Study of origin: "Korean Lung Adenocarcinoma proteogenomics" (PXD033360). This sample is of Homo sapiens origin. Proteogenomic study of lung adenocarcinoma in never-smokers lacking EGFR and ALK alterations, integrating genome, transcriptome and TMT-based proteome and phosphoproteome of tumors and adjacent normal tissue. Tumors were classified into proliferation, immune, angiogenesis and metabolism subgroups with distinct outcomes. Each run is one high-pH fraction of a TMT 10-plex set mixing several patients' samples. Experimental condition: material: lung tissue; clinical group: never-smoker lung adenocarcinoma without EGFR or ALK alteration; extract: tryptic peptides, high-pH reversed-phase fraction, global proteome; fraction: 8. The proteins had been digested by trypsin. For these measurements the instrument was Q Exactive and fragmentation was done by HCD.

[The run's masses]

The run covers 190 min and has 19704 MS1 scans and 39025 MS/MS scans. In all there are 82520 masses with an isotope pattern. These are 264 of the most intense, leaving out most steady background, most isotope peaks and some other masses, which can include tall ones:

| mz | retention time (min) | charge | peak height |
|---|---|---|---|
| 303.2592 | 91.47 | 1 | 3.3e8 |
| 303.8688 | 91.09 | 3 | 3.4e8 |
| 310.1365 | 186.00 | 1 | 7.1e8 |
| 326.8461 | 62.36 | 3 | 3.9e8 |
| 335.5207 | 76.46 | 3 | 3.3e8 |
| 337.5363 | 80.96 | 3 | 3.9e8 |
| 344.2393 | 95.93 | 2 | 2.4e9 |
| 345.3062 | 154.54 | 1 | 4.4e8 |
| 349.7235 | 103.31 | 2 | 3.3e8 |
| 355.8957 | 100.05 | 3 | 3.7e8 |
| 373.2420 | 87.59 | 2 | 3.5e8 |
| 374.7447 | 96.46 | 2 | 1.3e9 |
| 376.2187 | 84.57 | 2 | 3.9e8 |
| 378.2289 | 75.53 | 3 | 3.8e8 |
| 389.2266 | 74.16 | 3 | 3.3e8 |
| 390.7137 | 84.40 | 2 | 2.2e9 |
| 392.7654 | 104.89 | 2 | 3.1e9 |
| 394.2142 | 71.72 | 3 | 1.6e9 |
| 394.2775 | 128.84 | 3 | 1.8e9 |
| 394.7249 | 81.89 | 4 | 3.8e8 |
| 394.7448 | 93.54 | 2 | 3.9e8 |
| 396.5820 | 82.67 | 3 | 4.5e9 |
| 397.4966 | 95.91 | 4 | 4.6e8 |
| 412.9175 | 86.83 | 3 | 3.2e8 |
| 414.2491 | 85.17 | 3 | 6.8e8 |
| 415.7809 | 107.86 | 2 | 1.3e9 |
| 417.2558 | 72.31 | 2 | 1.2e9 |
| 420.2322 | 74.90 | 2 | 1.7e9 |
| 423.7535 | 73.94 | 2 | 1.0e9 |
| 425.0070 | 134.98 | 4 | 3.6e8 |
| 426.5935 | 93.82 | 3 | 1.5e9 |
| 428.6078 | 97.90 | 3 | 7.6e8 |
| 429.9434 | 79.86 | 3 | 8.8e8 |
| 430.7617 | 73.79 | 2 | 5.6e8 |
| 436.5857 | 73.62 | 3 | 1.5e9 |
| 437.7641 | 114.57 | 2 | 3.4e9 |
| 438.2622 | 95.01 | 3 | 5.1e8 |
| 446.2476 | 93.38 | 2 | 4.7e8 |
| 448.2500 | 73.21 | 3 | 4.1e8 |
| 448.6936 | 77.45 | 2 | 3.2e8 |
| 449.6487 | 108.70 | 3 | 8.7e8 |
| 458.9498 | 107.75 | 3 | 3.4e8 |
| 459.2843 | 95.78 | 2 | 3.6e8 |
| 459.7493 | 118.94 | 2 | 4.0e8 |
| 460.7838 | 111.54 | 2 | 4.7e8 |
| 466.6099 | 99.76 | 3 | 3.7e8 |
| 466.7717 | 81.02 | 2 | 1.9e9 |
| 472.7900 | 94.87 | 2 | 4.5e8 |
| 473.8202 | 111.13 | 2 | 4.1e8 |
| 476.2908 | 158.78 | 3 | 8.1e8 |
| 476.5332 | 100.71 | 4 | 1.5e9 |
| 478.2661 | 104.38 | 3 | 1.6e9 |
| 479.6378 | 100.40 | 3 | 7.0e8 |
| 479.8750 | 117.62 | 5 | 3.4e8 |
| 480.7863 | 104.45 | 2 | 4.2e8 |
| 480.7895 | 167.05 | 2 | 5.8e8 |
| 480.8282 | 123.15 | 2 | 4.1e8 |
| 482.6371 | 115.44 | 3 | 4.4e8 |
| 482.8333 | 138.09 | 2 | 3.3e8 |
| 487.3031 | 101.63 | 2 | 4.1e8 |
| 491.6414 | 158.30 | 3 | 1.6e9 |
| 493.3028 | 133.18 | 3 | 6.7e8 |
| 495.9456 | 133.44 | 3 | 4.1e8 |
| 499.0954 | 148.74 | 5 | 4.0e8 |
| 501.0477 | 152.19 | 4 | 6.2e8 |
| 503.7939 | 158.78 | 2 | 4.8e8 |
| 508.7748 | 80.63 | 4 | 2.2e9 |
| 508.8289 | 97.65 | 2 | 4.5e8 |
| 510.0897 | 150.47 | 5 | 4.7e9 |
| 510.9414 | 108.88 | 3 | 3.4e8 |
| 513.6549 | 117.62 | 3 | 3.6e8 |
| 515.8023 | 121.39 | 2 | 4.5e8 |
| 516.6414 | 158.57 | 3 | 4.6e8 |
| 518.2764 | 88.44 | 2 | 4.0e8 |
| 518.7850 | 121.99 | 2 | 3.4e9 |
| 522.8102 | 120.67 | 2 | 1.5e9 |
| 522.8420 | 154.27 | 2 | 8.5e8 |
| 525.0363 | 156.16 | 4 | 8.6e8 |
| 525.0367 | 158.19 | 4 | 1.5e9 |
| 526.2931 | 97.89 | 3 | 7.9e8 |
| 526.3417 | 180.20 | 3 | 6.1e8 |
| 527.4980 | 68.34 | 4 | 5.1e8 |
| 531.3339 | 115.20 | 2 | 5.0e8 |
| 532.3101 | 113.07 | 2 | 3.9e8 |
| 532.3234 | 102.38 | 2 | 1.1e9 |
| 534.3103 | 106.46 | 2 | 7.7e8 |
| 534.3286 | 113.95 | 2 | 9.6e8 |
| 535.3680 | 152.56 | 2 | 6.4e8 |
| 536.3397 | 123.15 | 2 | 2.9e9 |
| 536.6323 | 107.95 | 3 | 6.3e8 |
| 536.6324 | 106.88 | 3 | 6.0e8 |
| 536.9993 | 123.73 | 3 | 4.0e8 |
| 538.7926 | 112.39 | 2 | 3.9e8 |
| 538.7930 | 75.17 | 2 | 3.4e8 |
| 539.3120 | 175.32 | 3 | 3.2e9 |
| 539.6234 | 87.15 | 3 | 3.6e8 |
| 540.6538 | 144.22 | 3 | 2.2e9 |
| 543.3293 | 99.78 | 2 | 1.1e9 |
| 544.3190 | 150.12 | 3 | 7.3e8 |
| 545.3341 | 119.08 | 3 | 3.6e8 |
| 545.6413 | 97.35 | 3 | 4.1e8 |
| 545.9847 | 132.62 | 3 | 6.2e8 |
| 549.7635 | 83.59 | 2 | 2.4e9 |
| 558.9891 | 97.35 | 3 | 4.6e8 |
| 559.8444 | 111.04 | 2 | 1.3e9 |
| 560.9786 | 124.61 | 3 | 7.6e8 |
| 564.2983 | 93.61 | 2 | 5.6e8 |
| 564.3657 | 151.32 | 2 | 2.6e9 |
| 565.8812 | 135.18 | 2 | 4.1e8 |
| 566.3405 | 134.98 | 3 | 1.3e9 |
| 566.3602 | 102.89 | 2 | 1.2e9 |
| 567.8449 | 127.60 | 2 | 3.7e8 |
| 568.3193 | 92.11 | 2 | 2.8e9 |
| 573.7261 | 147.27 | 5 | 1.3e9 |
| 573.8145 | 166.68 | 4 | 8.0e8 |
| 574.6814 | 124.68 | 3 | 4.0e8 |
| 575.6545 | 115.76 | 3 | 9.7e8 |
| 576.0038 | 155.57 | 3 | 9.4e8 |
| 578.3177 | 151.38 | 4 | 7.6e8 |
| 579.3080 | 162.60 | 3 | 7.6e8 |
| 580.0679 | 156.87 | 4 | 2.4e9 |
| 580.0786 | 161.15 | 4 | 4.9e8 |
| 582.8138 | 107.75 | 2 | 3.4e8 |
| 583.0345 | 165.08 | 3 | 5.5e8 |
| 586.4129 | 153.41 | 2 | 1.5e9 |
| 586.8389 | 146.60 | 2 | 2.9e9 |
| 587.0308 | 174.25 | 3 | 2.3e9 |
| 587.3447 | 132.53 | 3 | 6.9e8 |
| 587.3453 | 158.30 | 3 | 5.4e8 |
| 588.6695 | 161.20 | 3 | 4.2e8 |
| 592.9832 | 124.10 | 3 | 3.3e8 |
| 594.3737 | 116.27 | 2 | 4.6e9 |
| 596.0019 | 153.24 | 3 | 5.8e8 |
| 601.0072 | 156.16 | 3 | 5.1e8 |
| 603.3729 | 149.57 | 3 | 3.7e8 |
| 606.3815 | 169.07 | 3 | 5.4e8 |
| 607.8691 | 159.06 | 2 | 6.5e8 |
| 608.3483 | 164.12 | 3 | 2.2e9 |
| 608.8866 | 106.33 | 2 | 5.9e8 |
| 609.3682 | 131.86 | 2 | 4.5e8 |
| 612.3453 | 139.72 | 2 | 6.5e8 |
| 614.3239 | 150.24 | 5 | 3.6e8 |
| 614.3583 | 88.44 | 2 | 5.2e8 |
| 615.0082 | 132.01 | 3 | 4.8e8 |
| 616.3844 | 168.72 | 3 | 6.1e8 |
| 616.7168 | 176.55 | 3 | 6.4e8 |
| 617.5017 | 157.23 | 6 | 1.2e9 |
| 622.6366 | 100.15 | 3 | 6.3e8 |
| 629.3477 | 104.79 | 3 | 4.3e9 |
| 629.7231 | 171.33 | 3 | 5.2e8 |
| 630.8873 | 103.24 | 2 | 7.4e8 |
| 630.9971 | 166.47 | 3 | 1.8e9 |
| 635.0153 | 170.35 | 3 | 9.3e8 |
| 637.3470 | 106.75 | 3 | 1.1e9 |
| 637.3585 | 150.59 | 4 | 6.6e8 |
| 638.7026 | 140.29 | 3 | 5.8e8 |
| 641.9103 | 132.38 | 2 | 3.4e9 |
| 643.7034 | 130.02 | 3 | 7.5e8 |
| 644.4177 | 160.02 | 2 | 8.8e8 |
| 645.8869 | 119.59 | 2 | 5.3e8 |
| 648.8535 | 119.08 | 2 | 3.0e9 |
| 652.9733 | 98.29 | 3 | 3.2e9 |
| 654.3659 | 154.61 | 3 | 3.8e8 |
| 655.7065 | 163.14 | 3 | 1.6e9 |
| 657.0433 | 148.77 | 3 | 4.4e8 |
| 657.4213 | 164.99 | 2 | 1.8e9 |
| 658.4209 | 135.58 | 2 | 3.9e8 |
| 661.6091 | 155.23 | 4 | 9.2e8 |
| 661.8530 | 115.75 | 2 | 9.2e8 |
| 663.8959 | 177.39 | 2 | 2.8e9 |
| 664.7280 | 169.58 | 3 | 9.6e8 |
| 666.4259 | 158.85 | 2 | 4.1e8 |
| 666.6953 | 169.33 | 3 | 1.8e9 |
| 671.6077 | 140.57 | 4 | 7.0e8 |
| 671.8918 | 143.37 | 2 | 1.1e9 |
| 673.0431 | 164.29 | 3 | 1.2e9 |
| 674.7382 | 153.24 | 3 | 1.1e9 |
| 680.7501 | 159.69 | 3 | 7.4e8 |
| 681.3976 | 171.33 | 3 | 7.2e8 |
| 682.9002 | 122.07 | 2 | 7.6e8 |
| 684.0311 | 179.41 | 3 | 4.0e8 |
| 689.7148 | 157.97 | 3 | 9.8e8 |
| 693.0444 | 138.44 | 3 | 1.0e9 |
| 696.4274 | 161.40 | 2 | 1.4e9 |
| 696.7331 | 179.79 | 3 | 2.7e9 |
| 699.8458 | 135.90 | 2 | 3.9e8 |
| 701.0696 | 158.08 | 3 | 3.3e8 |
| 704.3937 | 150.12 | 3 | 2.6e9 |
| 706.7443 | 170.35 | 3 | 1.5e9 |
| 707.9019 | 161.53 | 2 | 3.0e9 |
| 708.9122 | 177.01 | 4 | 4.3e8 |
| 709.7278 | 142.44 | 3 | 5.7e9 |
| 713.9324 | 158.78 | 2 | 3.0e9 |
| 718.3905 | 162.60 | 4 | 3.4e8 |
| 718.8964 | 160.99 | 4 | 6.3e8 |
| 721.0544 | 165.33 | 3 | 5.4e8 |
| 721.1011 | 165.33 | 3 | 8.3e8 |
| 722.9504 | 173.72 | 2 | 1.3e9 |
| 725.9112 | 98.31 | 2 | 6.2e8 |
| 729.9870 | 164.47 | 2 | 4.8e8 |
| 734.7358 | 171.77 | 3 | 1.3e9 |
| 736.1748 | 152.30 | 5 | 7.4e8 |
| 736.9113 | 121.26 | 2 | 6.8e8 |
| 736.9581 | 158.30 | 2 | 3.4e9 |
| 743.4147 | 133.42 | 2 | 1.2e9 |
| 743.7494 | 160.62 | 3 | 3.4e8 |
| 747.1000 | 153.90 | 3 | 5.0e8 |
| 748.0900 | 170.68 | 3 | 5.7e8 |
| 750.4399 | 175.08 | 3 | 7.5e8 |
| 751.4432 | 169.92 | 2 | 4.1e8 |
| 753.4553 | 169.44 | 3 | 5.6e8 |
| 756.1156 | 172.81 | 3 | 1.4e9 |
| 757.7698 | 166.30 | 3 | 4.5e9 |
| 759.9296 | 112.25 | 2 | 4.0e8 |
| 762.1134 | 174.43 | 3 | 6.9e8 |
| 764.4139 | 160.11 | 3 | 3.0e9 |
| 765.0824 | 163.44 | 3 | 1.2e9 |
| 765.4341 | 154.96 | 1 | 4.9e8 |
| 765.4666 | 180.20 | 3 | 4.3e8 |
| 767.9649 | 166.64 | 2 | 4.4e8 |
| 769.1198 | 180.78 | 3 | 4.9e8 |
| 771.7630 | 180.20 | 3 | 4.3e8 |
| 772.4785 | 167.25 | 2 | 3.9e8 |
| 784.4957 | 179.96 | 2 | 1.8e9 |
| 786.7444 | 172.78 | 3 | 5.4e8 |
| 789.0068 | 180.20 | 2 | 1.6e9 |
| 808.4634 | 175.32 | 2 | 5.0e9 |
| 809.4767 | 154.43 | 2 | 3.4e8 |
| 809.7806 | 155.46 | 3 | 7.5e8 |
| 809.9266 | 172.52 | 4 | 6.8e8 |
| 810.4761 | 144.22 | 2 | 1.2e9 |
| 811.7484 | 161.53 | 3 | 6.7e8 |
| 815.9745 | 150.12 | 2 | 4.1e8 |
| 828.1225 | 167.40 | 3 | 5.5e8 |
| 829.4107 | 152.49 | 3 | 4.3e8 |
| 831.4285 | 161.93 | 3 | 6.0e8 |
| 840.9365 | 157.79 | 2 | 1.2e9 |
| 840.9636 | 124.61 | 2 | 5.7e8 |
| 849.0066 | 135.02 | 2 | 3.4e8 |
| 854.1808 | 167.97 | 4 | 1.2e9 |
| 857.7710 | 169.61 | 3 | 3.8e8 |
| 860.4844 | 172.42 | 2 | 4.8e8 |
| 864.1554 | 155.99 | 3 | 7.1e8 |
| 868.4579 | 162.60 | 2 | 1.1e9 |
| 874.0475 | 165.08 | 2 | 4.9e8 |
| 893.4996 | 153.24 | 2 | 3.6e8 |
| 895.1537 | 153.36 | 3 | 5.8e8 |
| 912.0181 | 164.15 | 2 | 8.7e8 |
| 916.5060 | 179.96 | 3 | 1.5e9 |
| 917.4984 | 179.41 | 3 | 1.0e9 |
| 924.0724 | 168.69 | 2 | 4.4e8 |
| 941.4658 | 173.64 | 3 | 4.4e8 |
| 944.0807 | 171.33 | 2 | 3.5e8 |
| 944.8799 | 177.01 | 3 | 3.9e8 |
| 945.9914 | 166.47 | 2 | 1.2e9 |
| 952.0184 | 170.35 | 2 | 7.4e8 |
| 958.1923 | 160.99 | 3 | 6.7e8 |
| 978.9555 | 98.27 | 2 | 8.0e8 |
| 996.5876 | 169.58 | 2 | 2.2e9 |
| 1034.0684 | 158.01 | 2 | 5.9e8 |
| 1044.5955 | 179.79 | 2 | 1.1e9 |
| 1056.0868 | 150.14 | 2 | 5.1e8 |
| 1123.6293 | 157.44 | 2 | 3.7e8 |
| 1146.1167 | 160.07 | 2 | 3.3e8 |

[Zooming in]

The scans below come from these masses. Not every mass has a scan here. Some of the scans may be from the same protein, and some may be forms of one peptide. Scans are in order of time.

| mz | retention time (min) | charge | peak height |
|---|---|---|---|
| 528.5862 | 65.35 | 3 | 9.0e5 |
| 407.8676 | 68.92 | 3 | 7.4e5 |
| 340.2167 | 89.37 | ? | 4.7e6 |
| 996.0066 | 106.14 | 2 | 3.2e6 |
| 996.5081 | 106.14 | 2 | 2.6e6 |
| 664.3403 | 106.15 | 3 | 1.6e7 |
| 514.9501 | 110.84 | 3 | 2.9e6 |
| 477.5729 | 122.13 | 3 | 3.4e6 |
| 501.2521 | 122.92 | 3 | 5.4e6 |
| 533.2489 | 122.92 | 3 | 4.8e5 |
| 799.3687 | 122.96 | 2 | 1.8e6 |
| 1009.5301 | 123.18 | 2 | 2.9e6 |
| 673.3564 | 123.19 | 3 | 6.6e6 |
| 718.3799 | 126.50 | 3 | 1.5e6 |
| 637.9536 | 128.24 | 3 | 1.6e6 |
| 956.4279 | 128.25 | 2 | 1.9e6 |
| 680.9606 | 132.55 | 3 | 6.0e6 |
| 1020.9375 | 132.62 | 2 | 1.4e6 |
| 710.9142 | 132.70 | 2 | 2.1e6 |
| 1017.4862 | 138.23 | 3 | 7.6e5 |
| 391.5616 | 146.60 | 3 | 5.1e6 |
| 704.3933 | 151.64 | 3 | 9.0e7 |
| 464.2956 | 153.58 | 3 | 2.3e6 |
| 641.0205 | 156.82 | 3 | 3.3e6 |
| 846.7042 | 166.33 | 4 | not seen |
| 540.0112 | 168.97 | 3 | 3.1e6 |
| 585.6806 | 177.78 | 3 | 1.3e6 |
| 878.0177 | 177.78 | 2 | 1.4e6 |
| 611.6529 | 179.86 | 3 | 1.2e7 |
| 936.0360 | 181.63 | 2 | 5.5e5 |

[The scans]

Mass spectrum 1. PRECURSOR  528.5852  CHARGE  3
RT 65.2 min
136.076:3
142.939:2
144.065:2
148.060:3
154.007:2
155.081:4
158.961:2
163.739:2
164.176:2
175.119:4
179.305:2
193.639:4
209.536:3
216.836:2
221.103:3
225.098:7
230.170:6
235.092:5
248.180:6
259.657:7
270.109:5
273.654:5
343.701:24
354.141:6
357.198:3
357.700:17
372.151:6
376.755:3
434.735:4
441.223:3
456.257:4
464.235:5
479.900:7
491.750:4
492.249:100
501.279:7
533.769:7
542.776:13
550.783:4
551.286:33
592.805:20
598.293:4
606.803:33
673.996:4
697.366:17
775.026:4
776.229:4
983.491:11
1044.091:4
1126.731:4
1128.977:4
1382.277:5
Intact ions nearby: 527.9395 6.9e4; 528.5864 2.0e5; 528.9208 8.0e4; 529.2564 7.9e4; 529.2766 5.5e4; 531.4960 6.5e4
Sequences that fit:
* [+229.1629]-RC[+57.0215]PAPGDTQHSE | 99%
Source protein: Mucin-5AC (MUC5AC, P98088)
Ion assignments: y1 (148.060) | internal PG (155.081) | b1^2 (193.639) | internal HS (225.098) | whole tag (230.170) | y2 (235.092) | internal PGD (270.109) | b2^2 (273.654) | y3-H2O (354.141) | b4^2 (357.700) | y3 (372.151) | b6^2 (434.735) | b7^2 (492.249) | b8-H2O^2 (533.769) | b8^2 (542.776) | b9-NH3^2 (598.293) | b9^2 (606.803) | b4-NH3 (697.366) | b7 (983.491)

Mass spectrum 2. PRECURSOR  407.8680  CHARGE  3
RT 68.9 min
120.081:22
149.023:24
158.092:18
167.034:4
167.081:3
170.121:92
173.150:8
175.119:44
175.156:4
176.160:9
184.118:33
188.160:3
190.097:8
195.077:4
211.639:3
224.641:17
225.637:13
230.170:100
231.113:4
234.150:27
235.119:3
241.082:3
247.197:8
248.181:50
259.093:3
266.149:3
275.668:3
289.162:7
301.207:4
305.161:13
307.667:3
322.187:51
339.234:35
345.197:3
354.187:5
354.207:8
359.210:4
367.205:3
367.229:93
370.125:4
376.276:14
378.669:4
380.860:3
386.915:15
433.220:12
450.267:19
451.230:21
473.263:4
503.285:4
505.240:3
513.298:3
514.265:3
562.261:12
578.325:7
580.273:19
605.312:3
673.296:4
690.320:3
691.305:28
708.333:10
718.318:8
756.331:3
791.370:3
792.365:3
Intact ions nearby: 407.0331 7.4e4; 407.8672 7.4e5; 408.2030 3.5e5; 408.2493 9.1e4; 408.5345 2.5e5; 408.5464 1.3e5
Sequences that fit:
* [+229.1629]-HM[+15.9949]QEEFR | 99%
Source protein: GPI ethanolamine phosphate transferase 3, catalytic subunit (PIGO, Q8TEQ8)
Ion assignments: immonium F (120.081) | y1-NH3 (158.092) | y1 (175.119) | b1^2 (184.118) | whole tag (230.170) | internal EE-H2O (241.082) | internal EE (259.093) | y2-NH3 (305.161) | y2 (322.187) | a1 (339.234) | b1 (367.229) | y3-H2O (433.220) | b2-CH4SO (450.267) | y3 (451.230) | b2 (514.265) | y4-H2O (562.261) | b3-CH4SO (578.325) | y4 (580.273) | y5-H2O (690.320) | y5-NH3 (691.305) | y5 (708.333) | y6-CH4SO (791.370)

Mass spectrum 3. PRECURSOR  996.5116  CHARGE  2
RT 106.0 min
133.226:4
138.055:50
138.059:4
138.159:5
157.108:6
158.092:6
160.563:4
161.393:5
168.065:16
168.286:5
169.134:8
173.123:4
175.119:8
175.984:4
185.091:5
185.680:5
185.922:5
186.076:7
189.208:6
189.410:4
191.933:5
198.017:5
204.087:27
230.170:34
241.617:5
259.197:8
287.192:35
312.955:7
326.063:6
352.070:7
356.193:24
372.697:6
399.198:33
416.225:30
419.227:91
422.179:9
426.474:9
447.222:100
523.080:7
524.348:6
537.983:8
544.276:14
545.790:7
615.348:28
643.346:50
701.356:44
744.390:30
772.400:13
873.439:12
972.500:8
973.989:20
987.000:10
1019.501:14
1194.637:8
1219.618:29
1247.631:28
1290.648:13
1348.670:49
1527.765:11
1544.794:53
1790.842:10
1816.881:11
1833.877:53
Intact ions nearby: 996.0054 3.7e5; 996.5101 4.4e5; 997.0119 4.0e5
Sequences that fit:
* [+229.1629]-GC[+57.0215]PVTSTSVTAPSTPSGR as its M+1 isotope | 99%
Source protein: Mucin-5AC (MUC5AC, P98088)
Ion assignments: y1-H2O (157.108) | y1-NH3 (158.092) | y1 (175.119) | internal PS (185.091) | whole tag (230.170) | a1 (259.197) | b1 (287.192) | y4-NH3 (399.198) | y4 (416.225) | a2 (419.227) | b2 (447.222) | b3 (544.276) | a4 (615.348) | b4 (643.346) | y7 (701.356) | b5 (744.390) | y8 (772.400) | y9 (873.439) | y10 (972.500) | precursor-H2O^2 (987.000) | b8 (1019.501) | b10 (1219.618) | y13 (1247.631) | b11 (1290.648) | y14 (1348.670) | y16-NH3 (1527.765) | y16 (1544.794) | b17 (1816.881)

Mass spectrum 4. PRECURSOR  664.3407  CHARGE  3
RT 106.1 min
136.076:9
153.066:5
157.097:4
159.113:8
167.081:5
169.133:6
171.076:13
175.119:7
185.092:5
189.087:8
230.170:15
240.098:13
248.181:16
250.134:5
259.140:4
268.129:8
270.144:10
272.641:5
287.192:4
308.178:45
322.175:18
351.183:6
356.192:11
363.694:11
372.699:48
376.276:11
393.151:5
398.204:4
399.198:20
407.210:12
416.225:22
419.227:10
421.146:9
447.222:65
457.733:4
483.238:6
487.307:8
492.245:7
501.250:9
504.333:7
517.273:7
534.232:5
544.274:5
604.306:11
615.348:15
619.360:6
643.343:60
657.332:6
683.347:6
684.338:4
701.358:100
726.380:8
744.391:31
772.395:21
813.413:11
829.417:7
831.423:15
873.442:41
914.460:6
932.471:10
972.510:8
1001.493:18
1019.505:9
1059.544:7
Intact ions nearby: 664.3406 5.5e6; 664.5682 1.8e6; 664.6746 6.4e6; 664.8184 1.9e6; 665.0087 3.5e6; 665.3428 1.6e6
Sequences that fit:
* [+229.1629]-GC[+57.0215]PVTSTSVTAPSTPSGR | 99%
Source protein: Mucin-5AC (MUC5AC, P98088)
Ion assignments: internal PS-CO (157.097) | internal PS-H2O (167.081) | internal TS-H2O (171.076) | y1 (175.119) | internal PS (185.092) | internal TS (189.087) | whole tag (230.170) | y5-H2O^2 (250.134) | y5^2 (259.140) | internal TAP (270.144) | b1 (287.192) | y7^2 (351.183) | y4-NH3 (399.198) | y4 (416.225) | a2 (419.227) | b2 (447.222) | y5 (517.273) | b3 (544.274) | y6 (604.306) | a4 (615.348) | b4 (643.343) | y7-H2O (683.347) | y7-NH3 (684.338) | y7 (701.358) | b5-H2O (726.380) | b5 (744.391) | y8 (772.395) | b6-H2O (813.413) | b6 (831.423) | y9 (873.442) | b7-H2O (914.460) | b7 (932.471) | y10 (972.510) | b8-H2O (1001.493) | b8 (1019.505) | y11 (1059.544)

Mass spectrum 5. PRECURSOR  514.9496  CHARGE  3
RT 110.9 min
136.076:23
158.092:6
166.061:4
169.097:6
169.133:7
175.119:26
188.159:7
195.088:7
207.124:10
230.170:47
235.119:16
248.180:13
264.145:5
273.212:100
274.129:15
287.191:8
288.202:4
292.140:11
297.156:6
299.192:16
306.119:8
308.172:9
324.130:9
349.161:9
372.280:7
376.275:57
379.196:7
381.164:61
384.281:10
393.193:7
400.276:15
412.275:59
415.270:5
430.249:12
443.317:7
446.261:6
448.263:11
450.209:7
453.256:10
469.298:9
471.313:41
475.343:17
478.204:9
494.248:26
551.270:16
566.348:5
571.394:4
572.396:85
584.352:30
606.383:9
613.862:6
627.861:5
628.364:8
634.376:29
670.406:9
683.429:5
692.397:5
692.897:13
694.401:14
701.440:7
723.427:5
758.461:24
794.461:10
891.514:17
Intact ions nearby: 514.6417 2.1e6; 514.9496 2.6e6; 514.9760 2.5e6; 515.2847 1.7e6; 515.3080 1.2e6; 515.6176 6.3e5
Sequences that fit:
* [+229.1629]-C[+47.9847]LGPHGEPVK[+229.1629] | 90%
Source protein: Mucin-5AC (MUC5AC, P98088)
Ion assignments: whole tag (230.170) | internal GPH (292.140) | internal HGE-H2O (306.119) | internal HGE (324.130) | internal GPHG (349.161) | y1 (376.275) | b1 (381.164) | b5^2 (393.193) | y6^2 (448.263) | y2 (475.343) | b2 (494.248) | b3 (551.270) | y3 (572.396) | y4-H2O (683.429) | y4 (701.440) | y5 (758.461)

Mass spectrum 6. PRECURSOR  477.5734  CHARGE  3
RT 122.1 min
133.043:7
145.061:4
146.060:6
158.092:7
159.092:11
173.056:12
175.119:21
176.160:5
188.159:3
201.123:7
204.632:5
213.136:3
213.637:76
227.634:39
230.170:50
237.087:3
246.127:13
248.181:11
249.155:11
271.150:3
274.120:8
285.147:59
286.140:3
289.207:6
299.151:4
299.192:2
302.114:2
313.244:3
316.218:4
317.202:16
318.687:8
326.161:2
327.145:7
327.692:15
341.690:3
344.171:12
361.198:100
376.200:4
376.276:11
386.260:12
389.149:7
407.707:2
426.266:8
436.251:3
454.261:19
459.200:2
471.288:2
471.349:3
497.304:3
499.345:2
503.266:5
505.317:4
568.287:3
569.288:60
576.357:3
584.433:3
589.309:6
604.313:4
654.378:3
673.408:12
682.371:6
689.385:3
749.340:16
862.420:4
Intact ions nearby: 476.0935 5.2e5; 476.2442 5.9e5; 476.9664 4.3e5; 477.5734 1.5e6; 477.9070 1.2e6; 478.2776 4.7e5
Sequences that fit:
* [+229.1629]-SHDIC[+57.0215]IDWR | 99%
Source protein: Mucin-5AC (MUC5AC, P98088)
Ion assignments: immonium C(cam) (133.043) | y1-NH3 (158.092) | immonium W (159.092) | y1 (175.119) | b2^2 (227.634) | whole tag (230.170) | internal IC[+57.0215]-CO (246.127) | internal IC[+57.0215] (274.120) | b3^2 (285.147) | a1 (289.207) | internal DW (302.114) | b1 (317.202) | b4^2 (341.690) | y2-NH3 (344.171) | y2 (361.198) | internal DIC[+57.0215] (389.149) | a2 (426.266) | b2-H2O (436.251) | b2 (454.261) | y3-NH3 (459.200) | b3 (569.288) | y4 (589.309) | a4 (654.378) | b4 (682.371) | y5 (749.340) | y6 (862.420)

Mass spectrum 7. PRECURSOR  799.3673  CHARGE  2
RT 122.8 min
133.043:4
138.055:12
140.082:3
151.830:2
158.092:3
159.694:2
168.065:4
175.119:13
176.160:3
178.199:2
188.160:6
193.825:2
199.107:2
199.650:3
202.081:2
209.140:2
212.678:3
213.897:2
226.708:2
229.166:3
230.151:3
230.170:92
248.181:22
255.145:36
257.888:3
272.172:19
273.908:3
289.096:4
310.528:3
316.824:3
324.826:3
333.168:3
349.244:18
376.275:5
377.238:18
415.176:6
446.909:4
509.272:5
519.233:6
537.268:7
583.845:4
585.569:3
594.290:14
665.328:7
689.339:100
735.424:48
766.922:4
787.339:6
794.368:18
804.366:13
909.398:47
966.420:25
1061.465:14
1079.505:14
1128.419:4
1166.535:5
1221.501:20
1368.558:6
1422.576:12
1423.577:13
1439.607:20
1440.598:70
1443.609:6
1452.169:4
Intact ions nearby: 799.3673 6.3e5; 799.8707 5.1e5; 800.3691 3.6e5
Sequences that fit:
* [+229.1629]-FC[+57.0215]GAEDGLSC[+57.0215]PR | 99%
Source protein: Mucin-5AC (MUC5AC, P98088)
Ion assignments: immonium C(cam) (133.043) | y1-NH3 (158.092) | y1 (175.119) | whole tag (230.170) | y2-NH3 (255.145) | y2 (272.172) | internal C[+57.0215]GA (289.096) | a1 (349.244) | b1 (377.238) | y3-NH3 (415.176) | a2 (509.272) | y4 (519.233) | b2 (537.268) | b3 (594.290) | b4 (665.328) | y6 (689.339) | y7-NH3 (787.339) | b5 (794.368) | y7 (804.366) | b6 (909.398) | b7 (966.420) | y10 (1061.465) | b8 (1079.505) | b9 (1166.535) | y11 (1221.501)

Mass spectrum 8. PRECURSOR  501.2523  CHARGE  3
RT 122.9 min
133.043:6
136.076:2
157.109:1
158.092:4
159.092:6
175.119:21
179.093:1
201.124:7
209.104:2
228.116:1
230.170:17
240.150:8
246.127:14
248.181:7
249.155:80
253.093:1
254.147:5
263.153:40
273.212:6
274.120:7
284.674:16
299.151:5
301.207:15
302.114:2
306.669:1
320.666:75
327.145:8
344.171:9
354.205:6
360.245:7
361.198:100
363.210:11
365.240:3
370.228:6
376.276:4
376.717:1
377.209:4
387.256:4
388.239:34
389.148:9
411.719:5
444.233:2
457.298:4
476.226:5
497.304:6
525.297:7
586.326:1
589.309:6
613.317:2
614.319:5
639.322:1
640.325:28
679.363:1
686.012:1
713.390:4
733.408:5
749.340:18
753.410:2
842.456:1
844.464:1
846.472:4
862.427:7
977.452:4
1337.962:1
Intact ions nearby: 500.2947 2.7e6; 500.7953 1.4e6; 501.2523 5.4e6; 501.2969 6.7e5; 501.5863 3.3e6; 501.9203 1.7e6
Compared with scan 6, the neutral mass is about 71.04 Da heavier. Recurring here: that scan's y1, y2, y4, y5 and y6. Moved by the same mass, divided by the ion's charge: that scan's b1 to 388.239 (b2 here), b2 to 525.297 (b3 here), b2^2 to 263.153 (b3^2 here), b3 to 640.325 (b4 here), b3^2 to 320.666 (b4^2 here).
Sequences that fit:
* [+229.1629]-ASHDIC[+57.0215]IDWR | 99%
Source protein: Mucin-5AC (MUC5AC, P98088)
Ion assignments: immonium C(cam) (133.043) | y1-H2O (157.109) | y1-NH3 (158.092) | immonium W (159.092) | y1 (175.119) | whole tag (230.170) | internal IC[+57.0215]-CO (246.127) | internal HD (253.093) | b3-H2O^2 (254.147) | b3^2 (263.153) | a1 (273.212) | internal IC[+57.0215] (274.120) | b1 (301.207) | internal DW (302.114) | b4^2 (320.666) | y2-NH3 (344.171) | a2 (360.245) | y2 (361.198) | b2-H2O (370.228) | b5^2 (377.209) | b2 (388.239) | internal DIC[+57.0215] (389.148) | y3 (476.226) | a3 (497.304) | b3 (525.297) | y4 (589.309) | b4 (640.325) | y5 (749.340) | b5 (753.410) | y6 (862.427) | y7 (977.452)

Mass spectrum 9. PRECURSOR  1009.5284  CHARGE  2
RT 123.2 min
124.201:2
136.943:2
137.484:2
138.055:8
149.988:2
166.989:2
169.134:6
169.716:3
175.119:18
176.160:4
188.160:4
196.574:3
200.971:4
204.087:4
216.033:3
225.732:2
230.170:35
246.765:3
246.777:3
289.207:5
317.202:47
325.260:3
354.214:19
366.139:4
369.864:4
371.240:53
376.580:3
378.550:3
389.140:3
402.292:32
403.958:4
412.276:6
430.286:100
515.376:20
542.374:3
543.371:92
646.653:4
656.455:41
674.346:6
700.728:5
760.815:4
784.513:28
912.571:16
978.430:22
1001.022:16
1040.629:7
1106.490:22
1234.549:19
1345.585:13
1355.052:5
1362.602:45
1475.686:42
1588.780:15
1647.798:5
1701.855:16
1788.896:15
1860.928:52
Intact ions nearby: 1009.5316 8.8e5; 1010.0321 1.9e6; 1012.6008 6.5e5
Sequences that fit:
* [+229.1629]-SLIIQQQGC[+57.0215]SSSEPVR | 99%
Source protein: Mucin-5AC (MUC5AC, P98088)
Ion assignments: y1 (175.119) | whole tag (230.170) | a1 (289.207) | b1 (317.202) | y3-NH3 (354.214) | y3 (371.240) | a2 (402.292) | b2-H2O (412.276) | b2 (430.286) | a3 (515.376) | b3 (543.371) | b4 (656.455) | y6 (674.346) | b5 (784.513) | b6 (912.571) | y9 (978.430) | precursor-NH3^2 (1001.022) | b7 (1040.629) | y10 (1106.490) | y11 (1234.549) | y12-NH3 (1345.585) | y12 (1362.602) | y13 (1475.686) | y14 (1588.780) | y15 (1701.855)

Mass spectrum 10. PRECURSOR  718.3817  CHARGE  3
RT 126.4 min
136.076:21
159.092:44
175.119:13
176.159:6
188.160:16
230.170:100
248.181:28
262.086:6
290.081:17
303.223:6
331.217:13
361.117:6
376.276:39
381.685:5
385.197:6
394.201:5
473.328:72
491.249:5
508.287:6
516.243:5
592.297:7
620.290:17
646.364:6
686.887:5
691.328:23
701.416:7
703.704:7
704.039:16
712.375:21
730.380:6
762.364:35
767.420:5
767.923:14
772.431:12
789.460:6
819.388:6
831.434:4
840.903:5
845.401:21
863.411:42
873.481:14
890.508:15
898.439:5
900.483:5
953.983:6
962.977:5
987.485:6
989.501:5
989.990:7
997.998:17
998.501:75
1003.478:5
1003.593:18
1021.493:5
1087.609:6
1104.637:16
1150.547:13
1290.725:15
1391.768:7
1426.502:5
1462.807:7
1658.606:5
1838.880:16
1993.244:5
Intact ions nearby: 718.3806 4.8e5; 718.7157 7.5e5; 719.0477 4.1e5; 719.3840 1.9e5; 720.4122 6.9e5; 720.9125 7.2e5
Sequences that fit:
* [+229.1629]-TC[+57.0215]EAATWTLTC[+57.0215]RPK[+229.1629] | 99%
Source protein: Mucin-5AC (MUC5AC, P98088)
Ion assignments: immonium W (159.092) | whole tag (230.170) | internal TC[+57.0215] (262.086) | internal C[+57.0215]E (290.081) | a1 (303.223) | b1 (331.217) | internal C[+57.0215]EA (361.117) | y1 (376.276) | y2 (473.328) | b2 (491.249) | a3 (592.297) | b3 (620.290) | b4 (691.328) | precursor-H2O^3 (712.375) | b5 (762.364) | y11^2 (767.420) | y4-NH3 (772.431) | y4 (789.460) | b12^2 (840.903) | b6-H2O (845.401) | b6 (863.411) | y5-NH3 (873.481) | y5 (890.508) | y6 (1003.593) | y7-NH3 (1087.609) | y7 (1104.637) | b8 (1150.547) | y8 (1290.725) | y9 (1391.768) | y10 (1462.807)

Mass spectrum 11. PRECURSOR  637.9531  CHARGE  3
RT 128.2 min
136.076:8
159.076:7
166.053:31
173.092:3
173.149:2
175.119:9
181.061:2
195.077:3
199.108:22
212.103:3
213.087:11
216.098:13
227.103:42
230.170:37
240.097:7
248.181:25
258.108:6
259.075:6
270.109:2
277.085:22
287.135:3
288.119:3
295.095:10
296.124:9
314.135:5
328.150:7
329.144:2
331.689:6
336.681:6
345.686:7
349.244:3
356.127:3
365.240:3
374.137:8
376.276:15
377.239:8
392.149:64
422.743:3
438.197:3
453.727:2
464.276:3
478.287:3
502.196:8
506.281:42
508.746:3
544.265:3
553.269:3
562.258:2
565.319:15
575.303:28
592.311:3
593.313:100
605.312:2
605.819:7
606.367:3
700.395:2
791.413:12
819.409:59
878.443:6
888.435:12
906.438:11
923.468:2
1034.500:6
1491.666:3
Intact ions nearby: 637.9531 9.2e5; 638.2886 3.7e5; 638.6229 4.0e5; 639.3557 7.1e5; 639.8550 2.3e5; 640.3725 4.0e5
Sequences that fit:
* [+229.1629]-FESPESQASAEQPEM[+15.9949] | 99%
Source protein: Vacuolar protein sorting-associated protein 26A (VPS26A, O75436)
Ion assignments: internal AS (159.076) | y1 (166.053) | internal PE-CO (199.108) | internal SQ (216.098) | internal PE (227.103) | whole tag (230.170) | internal EQ-H2O (240.097) | internal EQ (258.108) | internal SAE-H2O (270.109) | y2-H2O (277.085) | internal SQA (287.135) | internal SAE (288.119) | y2 (295.095) | internal ESP-H2O (296.124) | internal ESP (314.135) | y3-CH4SO (328.150) | internal AEQ (329.144) | a1 (349.244) | y3-H2O (374.137) | b1 (377.239) | y3 (392.149) | a2 (478.287) | y4-H2O (502.196) | b2 (506.281) | a3 (565.319) | b3-H2O (575.303) | b3 (593.313) | a5 (791.413) | b5 (819.409) | a6 (878.443) | b6-H2O (888.435) | b6 (906.438) | b7 (1034.500)

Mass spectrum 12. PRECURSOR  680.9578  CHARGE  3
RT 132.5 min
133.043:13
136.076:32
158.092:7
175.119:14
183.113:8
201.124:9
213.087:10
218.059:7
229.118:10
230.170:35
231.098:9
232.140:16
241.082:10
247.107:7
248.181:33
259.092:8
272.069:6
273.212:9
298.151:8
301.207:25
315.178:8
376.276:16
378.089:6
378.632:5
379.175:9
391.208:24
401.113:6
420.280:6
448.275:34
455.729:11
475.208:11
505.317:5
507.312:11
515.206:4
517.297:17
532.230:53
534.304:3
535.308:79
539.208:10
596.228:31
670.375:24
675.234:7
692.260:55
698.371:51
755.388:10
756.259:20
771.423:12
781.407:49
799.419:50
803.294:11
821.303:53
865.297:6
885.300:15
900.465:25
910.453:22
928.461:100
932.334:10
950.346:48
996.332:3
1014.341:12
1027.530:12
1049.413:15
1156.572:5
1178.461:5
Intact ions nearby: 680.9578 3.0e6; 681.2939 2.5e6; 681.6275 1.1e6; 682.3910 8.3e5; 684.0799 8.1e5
Sequences that fit:
* [+229.1629]-AFSYTEVEEC[+57.0215]GC[+57.0215]M[+15.9949]GR | 99%
Source protein: Mucin-5AC (MUC5AC, P98088)
Ion assignments: immonium C(cam) (133.043) | immonium Y (136.076) | y1-NH3 (158.092) | y1 (175.119) | internal EV-CO (201.124) | internal TE-H2O (213.087) | internal C[+57.0215]G (218.059) | internal EV (229.118) | whole tag (230.170) | internal TE (231.098) | y2 (232.140) | internal EE-H2O (241.082) | internal EE (259.092) | a1 (273.212) | b1 (301.207) | y3-CH4SO (315.178) | internal C[+57.0215]GC[+57.0215] (378.089) | y6^2 (378.632) | y3 (379.175) | a2 (420.280) | b2 (448.275) | y4-CH4SO (475.208) | a3 (507.312) | b3-H2O (517.297) | y5-CH4SO (532.230) | b3 (535.308) | y4 (539.208) | y5 (596.228) | a4 (670.375) | y6-CH4SO (692.260) | b4 (698.371) | y6 (756.259) | a5 (771.423) | b5-H2O (781.407) | b5 (799.419) | y7-CH4SO (821.303) | y7 (885.300) | a6 (900.465) | b6-H2O (910.453) | b6 (928.461) | y8-CH4SO (950.346) | y8-H2O (996.332) | y8 (1014.341) | b7 (1027.530) | y9-CH4SO (1049.413) | b8 (1156.572) | y10-CH4SO (1178.461)

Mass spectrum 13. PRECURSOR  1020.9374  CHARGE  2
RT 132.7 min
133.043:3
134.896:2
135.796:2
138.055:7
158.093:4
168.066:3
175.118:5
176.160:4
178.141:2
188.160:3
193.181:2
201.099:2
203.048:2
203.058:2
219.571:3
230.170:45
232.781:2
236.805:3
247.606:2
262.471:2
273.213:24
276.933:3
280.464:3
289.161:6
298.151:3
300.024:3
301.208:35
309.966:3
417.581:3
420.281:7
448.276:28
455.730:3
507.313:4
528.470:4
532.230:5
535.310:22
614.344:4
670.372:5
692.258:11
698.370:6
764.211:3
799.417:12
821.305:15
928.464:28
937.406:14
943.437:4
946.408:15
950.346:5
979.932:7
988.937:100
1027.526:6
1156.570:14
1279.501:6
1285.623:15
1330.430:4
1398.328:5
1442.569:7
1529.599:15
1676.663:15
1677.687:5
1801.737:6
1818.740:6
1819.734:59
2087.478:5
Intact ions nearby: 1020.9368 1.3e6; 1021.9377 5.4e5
Same neutral mass as scan 12, in a different charge state and at about the same time. Recurring here: that scan's b2, b3, b4, b5, b6, b7, b8 and y1.
Sequences that fit:
* [+229.1629]-AFSYTEVEEC[+57.0215]GC[+57.0215]M[+15.9949]GR | 99%
Source protein: Mucin-5AC (MUC5AC, P98088)
Ion assignments: immonium C(cam) (133.043) | y1-NH3 (158.093) | y1 (175.118) | whole tag (230.170) | a1 (273.213) | b1 (301.208) | a2 (420.281) | b2 (448.276) | a3 (507.313) | y5-CH4SO (532.230) | b3 (535.310) | a4 (670.372) | y6-CH4SO (692.258) | b4 (698.370) | b5 (799.417) | y7-CH4SO (821.305) | b6 (928.464) | y8-CH4SO (950.346) | precursor-CH4SO^2 (988.937) | b7 (1027.526) | b8 (1156.570) | y11-CH4SO (1279.501) | b9 (1285.623) | y12-CH4SO (1442.569) | y13-CH4SO (1529.599) | y14-CH4SO (1676.663)

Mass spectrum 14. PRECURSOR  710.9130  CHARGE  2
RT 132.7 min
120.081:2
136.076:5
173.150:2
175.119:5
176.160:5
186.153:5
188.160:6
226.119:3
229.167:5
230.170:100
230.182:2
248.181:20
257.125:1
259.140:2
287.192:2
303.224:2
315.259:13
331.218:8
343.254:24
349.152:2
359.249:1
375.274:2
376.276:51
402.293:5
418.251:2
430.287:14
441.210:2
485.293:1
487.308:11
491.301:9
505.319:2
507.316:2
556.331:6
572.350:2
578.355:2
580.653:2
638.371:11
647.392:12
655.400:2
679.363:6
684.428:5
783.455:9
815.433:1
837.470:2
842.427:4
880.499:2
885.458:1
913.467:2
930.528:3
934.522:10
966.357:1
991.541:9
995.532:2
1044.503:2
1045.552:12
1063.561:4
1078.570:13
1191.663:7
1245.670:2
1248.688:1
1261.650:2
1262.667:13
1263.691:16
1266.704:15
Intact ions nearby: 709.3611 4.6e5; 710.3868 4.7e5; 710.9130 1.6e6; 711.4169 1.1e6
Sequences that fit:
* [+229.1629]-LSGPQAFDK[+229.1629] | 99%
Source protein: Mediator of RNA polymerase II transcription subunit 17 (MED17, Q9NVC6)
Ion assignments: immonium F (120.081) | internal PQ (226.119) | whole tag (230.170) | a1 (315.259) | b1 (343.254) | y1-NH3 (359.249) | y1 (376.276) | a2 (402.293) | b2 (430.287) | b3 (487.308) | y2 (491.301) | y3 (638.371) | b6 (783.455) | y5 (837.470) | b7 (930.528) | y6 (934.522) | y7 (991.541) | b8 (1045.552) | y8 (1078.570)

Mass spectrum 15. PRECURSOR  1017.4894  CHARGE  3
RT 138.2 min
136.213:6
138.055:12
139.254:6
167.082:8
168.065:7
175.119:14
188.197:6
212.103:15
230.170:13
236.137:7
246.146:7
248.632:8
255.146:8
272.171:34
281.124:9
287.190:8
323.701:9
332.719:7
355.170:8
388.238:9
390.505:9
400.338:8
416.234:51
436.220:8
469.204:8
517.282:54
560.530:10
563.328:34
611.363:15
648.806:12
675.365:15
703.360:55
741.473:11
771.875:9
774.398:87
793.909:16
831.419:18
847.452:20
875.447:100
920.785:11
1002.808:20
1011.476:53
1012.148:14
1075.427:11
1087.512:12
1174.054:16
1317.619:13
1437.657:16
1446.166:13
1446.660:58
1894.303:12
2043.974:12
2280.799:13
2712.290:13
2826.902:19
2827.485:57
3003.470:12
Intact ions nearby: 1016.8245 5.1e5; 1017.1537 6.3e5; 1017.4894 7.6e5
Sequences that fit:
* [+229.1629]-GETWATPNC[+57.0215]SEATC[+57.0215]EGNNVISLRPR as its M+2 isotope | 85%
Source protein: Mucin-5AC (MUC5AC, P98088)
Ion assignments: y1 (175.119) | internal PN (212.103) | whole tag (230.170) | y2-NH3 (255.146) | y2 (272.171) | b1 (287.190) | a2 (388.238) | b2 (416.234) | b3 (517.282) | y10^2 (563.328) | y5-NH3 (611.363) | a4 (675.365) | b4 (703.360) | y6 (741.473) | b5 (774.398) | y14^2 (793.909) | a6 (847.452) | b6 (875.447) | y19^2 (1087.512)

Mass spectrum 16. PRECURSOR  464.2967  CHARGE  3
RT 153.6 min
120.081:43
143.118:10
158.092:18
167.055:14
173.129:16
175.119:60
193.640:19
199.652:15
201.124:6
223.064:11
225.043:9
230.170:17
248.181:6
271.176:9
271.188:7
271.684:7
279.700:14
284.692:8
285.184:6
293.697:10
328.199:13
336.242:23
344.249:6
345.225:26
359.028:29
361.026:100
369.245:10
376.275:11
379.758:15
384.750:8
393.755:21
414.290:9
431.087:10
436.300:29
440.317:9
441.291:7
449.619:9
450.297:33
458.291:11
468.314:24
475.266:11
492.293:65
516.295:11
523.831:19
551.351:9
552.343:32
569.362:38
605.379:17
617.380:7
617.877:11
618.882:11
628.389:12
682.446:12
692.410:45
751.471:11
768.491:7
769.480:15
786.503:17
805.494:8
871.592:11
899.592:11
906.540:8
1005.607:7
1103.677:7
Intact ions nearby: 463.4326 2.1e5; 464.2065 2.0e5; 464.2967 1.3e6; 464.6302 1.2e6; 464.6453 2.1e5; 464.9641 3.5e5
Sequences that fit:
* [+229.1629]-RVTLSLFGLR | 99%
Source protein: GEM-interacting protein (GMIP, Q9P107)
Ion assignments: immonium F (120.081) | y1-NH3 (158.092) | internal VT-CO (173.129) | y1 (175.119) | b1^2 (193.640) | internal VT (201.124) | whole tag (230.170) | y2-NH3 (271.176) | b3-H2O^2 (284.692) | b3-NH3^2 (285.184) | b3^2 (293.697) | y3-NH3 (328.199) | y3 (345.225) | b5-H2O^2 (384.750) | b5^2 (393.755) | b6-H2O^2 (441.291) | b6^2 (450.297) | precursor-H2O^3 (458.291) | b2-NH3 (468.314) | y4-NH3 (475.266) | y4 (492.293) | b7^2 (523.831) | b8^2 (552.343) | b3-NH3 (569.362) | y5 (605.379) | b4-NH3 (682.446) | y6 (692.410) | b5-H2O (768.491) | b5-NH3 (769.480) | b5 (786.503) | y7 (805.494) | a6 (871.592) | b6 (899.592) | y8 (906.540) | y9 (1005.607) | b8 (1103.677)

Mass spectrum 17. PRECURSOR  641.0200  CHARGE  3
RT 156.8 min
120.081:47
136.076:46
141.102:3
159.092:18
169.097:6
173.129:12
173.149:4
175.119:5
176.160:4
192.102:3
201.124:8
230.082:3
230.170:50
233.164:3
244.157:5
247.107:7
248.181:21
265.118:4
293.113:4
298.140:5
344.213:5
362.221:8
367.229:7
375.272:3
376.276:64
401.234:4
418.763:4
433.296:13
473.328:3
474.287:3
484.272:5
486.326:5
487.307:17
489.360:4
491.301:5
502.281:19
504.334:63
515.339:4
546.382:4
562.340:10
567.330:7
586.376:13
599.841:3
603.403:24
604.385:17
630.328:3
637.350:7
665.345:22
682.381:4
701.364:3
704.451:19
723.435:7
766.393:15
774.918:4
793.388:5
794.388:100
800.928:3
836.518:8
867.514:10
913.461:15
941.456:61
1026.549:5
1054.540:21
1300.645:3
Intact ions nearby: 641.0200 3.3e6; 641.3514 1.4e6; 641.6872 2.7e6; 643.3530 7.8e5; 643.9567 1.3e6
Sequences that fit:
* [+229.1629]-NGTYEFLYTVQK[+229.1629] | 99%
Source protein: Tripartite motif-containing protein 2 (TRIM2, Q9C040)
Ion assignments: immonium F (120.081) | immonium Y (136.076) | internal TV-CO (173.129) | internal TV (201.124) | whole tag (230.170) | y2-NH3^2 (244.157) | internal TY-H2O (247.107) | internal TY (265.118) | internal YE (293.113) | b1 (344.213) | y1 (376.276) | b2 (401.234) | a3 (474.287) | b3-H2O (484.272) | y2-H2O (486.326) | y2-NH3 (487.307) | b3 (502.281) | y2 (504.334) | y3-NH3 (586.376) | y3 (603.403) | a4 (637.350) | b4 (665.345) | y4 (704.451) | a5 (766.393) | b5 (794.388) | y5 (867.514) | a6 (913.461) | b6 (941.456) | a7 (1026.549) | b7 (1054.540) | b9-H2O (1300.645)

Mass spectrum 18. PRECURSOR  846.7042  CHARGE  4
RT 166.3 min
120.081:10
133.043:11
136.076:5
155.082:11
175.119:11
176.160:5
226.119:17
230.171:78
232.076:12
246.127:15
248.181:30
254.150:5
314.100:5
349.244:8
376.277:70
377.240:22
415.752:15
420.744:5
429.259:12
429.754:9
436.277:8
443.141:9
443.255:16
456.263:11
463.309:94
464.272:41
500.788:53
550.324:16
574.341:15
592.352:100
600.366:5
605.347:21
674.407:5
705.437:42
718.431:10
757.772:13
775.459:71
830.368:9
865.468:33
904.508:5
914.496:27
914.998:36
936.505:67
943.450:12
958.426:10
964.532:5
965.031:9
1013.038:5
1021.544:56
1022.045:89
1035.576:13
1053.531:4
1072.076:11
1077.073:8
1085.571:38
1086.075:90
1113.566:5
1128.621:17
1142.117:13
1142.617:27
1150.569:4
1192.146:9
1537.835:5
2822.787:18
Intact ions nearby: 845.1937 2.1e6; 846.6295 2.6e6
Sequences that fit:
* [+229.1629]-FSPLM[+15.9949]TAAVLGTRGEDVDQLVAC[+57.0215]IESK[+229.1629] as its M+2 isotope | 90%
Source protein: Pyridoxal-dependent decarboxylase domain-containing protein 1 (PDXDC1, Q6P996)
Ion assignments: immonium F (120.081) | immonium C(cam) (133.043) | whole tag (230.171) | a1 (349.244) | y1 (376.277) | b1 (377.240) | a2 (436.277) | y2 (463.309) | b2 (464.272) | y3-H2O (574.341) | y3 (592.352) | b4 (674.407) | y4 (705.437) | y5 (865.468) | y6 (936.505) | y7 (1035.576)

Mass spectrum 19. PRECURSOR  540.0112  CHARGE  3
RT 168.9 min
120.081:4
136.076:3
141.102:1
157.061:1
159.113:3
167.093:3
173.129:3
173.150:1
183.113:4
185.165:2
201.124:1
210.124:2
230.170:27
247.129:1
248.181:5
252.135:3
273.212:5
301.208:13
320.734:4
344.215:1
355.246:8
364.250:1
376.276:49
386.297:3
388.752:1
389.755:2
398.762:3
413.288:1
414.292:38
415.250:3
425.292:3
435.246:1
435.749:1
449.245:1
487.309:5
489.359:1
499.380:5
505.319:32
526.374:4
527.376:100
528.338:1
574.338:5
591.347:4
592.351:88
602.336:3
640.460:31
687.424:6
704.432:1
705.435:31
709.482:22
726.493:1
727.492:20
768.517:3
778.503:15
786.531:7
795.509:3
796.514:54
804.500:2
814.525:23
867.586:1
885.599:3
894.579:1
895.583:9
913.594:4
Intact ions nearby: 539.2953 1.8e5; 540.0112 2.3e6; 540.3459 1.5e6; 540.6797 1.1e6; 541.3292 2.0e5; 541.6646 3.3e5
Sequences that fit:
* [+229.1629]-ALLLSSVLSEK[+229.1629] | 99%
Source protein: Zinc finger E-box-binding homeobox 2 (ZEB2, O60315)
Ion assignments: internal LS-CO (173.129) | internal LS-H2O (183.113) | internal LS (201.124) | whole tag (230.170) | a1 (273.212) | b1 (301.208) | y4-H2O^2 (344.215) | y1 (376.276) | a2 (386.297) | b2 (414.292) | y2-H2O (487.309) | a3 (499.380) | y2 (505.319) | b3 (527.376) | y3-H2O (574.338) | y3 (592.351) | b4 (640.460) | y4-H2O (687.424) | y4 (705.435) | b5-H2O (709.482) | b5 (727.492) | a6 (786.531) | b6-H2O (796.514) | y5 (804.500) | b6 (814.525) | a7 (885.599) | b7-H2O (895.583) | b7 (913.594)

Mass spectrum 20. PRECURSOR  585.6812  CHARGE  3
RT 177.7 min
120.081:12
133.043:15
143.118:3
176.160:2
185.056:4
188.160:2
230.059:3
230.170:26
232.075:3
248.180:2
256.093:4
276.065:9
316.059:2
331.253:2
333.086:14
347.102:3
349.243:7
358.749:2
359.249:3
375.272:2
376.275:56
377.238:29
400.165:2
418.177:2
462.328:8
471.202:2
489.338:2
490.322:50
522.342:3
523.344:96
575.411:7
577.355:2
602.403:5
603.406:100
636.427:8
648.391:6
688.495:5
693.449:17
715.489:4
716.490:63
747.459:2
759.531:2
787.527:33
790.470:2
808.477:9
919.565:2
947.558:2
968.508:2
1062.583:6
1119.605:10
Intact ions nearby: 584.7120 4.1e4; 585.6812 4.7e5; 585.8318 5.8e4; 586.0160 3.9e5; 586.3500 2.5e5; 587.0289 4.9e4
Sequences that fit:
* [+229.1629]-FILLAC[+57.0215]DGLFK[+229.1629] | 99%
Source protein: Integrin-linked kinase-associated serine/threonine phosphatase 2C (ILKAP, Q9H0C8)
Ion assignments: immonium F (120.081) | immonium C(cam) (133.043) | whole tag (230.170) | internal AC[+57.0215] (232.075) | internal C[+57.0215]D (276.065) | internal C[+57.0215]DG (333.086) | internal AC[+57.0215]D (347.102) | a1 (349.243) | y1-NH3 (359.249) | y1 (376.275) | b1 (377.238) | a2 (462.328) | b2 (490.322) | y2 (523.344) | a3 (575.411) | b3 (603.406) | y3 (636.427) | a4 (688.495) | y4 (693.449) | b4 (716.490) | a5 (759.531) | b5 (787.527) | y5-H2O (790.470) | y5 (808.477) | a6 (919.565) | b6 (947.558) | y6 (968.508) | b7 (1062.583) | b8 (1119.605)

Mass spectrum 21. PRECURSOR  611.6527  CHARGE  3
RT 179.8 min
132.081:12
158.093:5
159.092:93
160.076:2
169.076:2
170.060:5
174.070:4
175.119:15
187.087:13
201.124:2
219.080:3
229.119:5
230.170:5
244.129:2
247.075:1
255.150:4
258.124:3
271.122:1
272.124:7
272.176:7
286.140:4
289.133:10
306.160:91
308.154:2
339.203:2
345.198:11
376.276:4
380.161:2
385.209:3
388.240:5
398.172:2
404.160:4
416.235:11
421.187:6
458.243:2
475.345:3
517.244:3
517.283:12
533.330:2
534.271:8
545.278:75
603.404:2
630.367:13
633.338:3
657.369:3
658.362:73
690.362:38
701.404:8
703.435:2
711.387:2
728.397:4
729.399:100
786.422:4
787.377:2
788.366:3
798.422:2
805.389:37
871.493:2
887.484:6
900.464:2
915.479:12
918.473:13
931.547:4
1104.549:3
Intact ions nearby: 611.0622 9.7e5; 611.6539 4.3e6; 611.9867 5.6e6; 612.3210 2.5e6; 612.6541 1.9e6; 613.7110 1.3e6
Sequences that fit:
* [+229.1629]-DAELAWIDGVLDMR | 99%
Source protein: Cleavage and polyadenylation specificity factor subunit 2 (CPSF2, Q9P2I0)
Ion assignments: y1-NH3 (158.093) | immonium W (159.092) | y1 (175.119) | internal ID-CO (201.124) | internal DM-CO (219.080) | internal ID (229.119) | whole tag (230.170) | internal DM (247.075) | internal AW (258.124) | internal DGV (272.124) | internal IDG (286.140) | y2-NH3 (289.133) | y2 (306.160) | b1 (345.198) | internal AELA (385.209) | a2 (388.240) | y3-NH3 (404.160) | b2 (416.235) | y3 (421.187) | y4-NH3 (517.244) | a3 (517.283) | y4 (534.271) | b3 (545.278) | a4 (630.367) | y5 (633.338) | b4 (658.362) | y6 (690.362) | a5 (701.404) | b5-H2O (711.387) | b5 (729.399) | y7-H2O (787.377) | y7-NH3 (788.366) | y7 (805.389) | a6 (887.484) | y8-H2O (900.464) | b6 (915.479) | y8 (918.473) | y9 (1104.549)

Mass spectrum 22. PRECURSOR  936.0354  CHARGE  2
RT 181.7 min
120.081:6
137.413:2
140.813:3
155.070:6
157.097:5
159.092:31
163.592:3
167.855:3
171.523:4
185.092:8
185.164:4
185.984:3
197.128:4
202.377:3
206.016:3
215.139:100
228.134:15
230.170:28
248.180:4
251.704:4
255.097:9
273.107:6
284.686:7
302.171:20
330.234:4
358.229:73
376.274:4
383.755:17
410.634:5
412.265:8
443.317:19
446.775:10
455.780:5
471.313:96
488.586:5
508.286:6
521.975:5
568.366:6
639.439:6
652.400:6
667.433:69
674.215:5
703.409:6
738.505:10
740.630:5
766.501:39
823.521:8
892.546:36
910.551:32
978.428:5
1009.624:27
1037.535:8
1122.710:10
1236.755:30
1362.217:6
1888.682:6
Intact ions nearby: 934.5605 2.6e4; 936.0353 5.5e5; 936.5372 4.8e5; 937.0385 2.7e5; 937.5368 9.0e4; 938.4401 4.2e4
Sequences that fit:
* [+229.1629]-QIPVVGSVLNWFSPV | 99%
Source protein: Pyridoxal-dependent decarboxylase domain-containing protein 1 (PDXDC1, Q6P996)
Ion assignments: immonium F (120.081) | internal VG (157.097) | immonium W (159.092) | internal SP (185.092) | y2-H2O (197.128) | y2 (215.139) | internal LN (228.134) | whole tag (230.170) | y3 (302.171) | a1 (330.234) | b1 (358.229) | a2 (443.317) | b2 (471.313) | b3 (568.366) | a4 (639.439) | b4 (667.433) | a5 (738.505) | b5 (766.501) | b6 (823.521) | b7-H2O (892.546) | b7 (910.551) | b8 (1009.624) | b9 (1122.710) | b10 (1236.755)

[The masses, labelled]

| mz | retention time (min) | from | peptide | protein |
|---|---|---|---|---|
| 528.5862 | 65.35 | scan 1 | [+229.1629]-RC[+57.0215]PAPGDTQHSE | MUC5AC |
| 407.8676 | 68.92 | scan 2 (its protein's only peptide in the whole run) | [+229.1629]-HM[+15.9949]QEEFR | PIGO (rests on one peptide) |
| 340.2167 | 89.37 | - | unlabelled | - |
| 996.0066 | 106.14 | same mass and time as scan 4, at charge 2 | [+229.1629]-GC[+57.0215]PVTSTSVTAPSTPSGR | MUC5AC |
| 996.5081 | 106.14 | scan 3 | [+229.1629]-GC[+57.0215]PVTSTSVTAPSTPSGR as its M+1 isotope | MUC5AC |
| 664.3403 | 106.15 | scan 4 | [+229.1629]-GC[+57.0215]PVTSTSVTAPSTPSGR | MUC5AC |
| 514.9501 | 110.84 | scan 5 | [+229.1629]-C[+47.9847]LGPHGEPVK[+229.1629] | MUC5AC |
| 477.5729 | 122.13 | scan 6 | [+229.1629]-SHDIC[+57.0215]IDWR | MUC5AC |
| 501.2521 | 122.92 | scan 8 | [+229.1629]-ASHDIC[+57.0215]IDWR | MUC5AC |
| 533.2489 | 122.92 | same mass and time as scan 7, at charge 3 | [+229.1629]-FC[+57.0215]GAEDGLSC[+57.0215]PR | MUC5AC |
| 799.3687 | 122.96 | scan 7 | [+229.1629]-FC[+57.0215]GAEDGLSC[+57.0215]PR | MUC5AC |
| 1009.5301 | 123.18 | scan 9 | [+229.1629]-SLIIQQQGC[+57.0215]SSSEPVR | MUC5AC |
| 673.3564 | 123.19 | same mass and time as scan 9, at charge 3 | [+229.1629]-SLIIQQQGC[+57.0215]SSSEPVR | MUC5AC |
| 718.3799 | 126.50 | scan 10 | [+229.1629]-TC[+57.0215]EAATWTLTC[+57.0215]RPK[+229.1629] | MUC5AC |
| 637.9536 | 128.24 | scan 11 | [+229.1629]-FESPESQASAEQPEM[+15.9949] | VPS26A |
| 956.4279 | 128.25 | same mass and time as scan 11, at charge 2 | [+229.1629]-FESPESQASAEQPEM[+15.9949] | VPS26A |
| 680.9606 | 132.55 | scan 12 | [+229.1629]-AFSYTEVEEC[+57.0215]GC[+57.0215]M[+15.9949]GR | MUC5AC |
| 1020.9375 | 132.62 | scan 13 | [+229.1629]-AFSYTEVEEC[+57.0215]GC[+57.0215]M[+15.9949]GR | MUC5AC |
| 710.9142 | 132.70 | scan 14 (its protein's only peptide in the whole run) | [+229.1629]-LSGPQAFDK[+229.1629] | MED17 (rests on one peptide) |
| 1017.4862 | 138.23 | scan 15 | [+229.1629]-GETWATPNC[+57.0215]SEATC[+57.0215]EGNNVISLRPR as its M+2 isotope | MUC5AC |
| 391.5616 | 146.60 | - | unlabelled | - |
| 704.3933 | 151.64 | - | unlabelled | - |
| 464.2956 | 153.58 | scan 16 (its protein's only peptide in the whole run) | [+229.1629]-RVTLSLFGLR | GMIP (rests on one peptide) |
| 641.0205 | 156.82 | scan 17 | [+229.1629]-NGTYEFLYTVQK[+229.1629] | TRIM2 |
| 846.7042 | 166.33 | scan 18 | [+229.1629]-FSPLM[+15.9949]TAAVLGTRGEDVDQLVAC[+57.0215]IESK[+229.1629] as its M+2 isotope | PDXDC1 |
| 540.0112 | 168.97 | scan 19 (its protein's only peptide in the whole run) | [+229.1629]-ALLLSSVLSEK[+229.1629] | ZEB2 (rests on one peptide) |
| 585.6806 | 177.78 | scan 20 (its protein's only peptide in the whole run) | [+229.1629]-FILLAC[+57.0215]DGLFK[+229.1629] | ILKAP (rests on one peptide) |
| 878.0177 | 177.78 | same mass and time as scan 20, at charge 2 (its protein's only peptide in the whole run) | [+229.1629]-FILLAC[+57.0215]DGLFK[+229.1629] | ILKAP (rests on one peptide) |
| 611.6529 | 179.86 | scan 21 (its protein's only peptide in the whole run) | [+229.1629]-DAELAWIDGVLDMR | CPSF2 (rests on one peptide) |
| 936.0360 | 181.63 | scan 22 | [+229.1629]-QIPVVGSVLNWFSPV | PDXDC1 |

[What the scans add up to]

- Scans 1, 3, 4, 5, 6, 7, 8, 9, 10, 12, 13 and 15: 10 peptides of Mucin-5AC (MUC5AC, P98088). These scans cover residues 3623-3640, 4862-4886, 4966-4977, 5196-5205, 5278-5287, 5300-5313, 5538-5553 and 5603-5629 of its 5654 residues.
- Scans 18 and 22: 2 peptides of Pyridoxal-dependent decarboxylase domain-containing protein 1 (PDXDC1, Q6P996). These scans cover residues 459-485 and 640-654 of its 788 residues.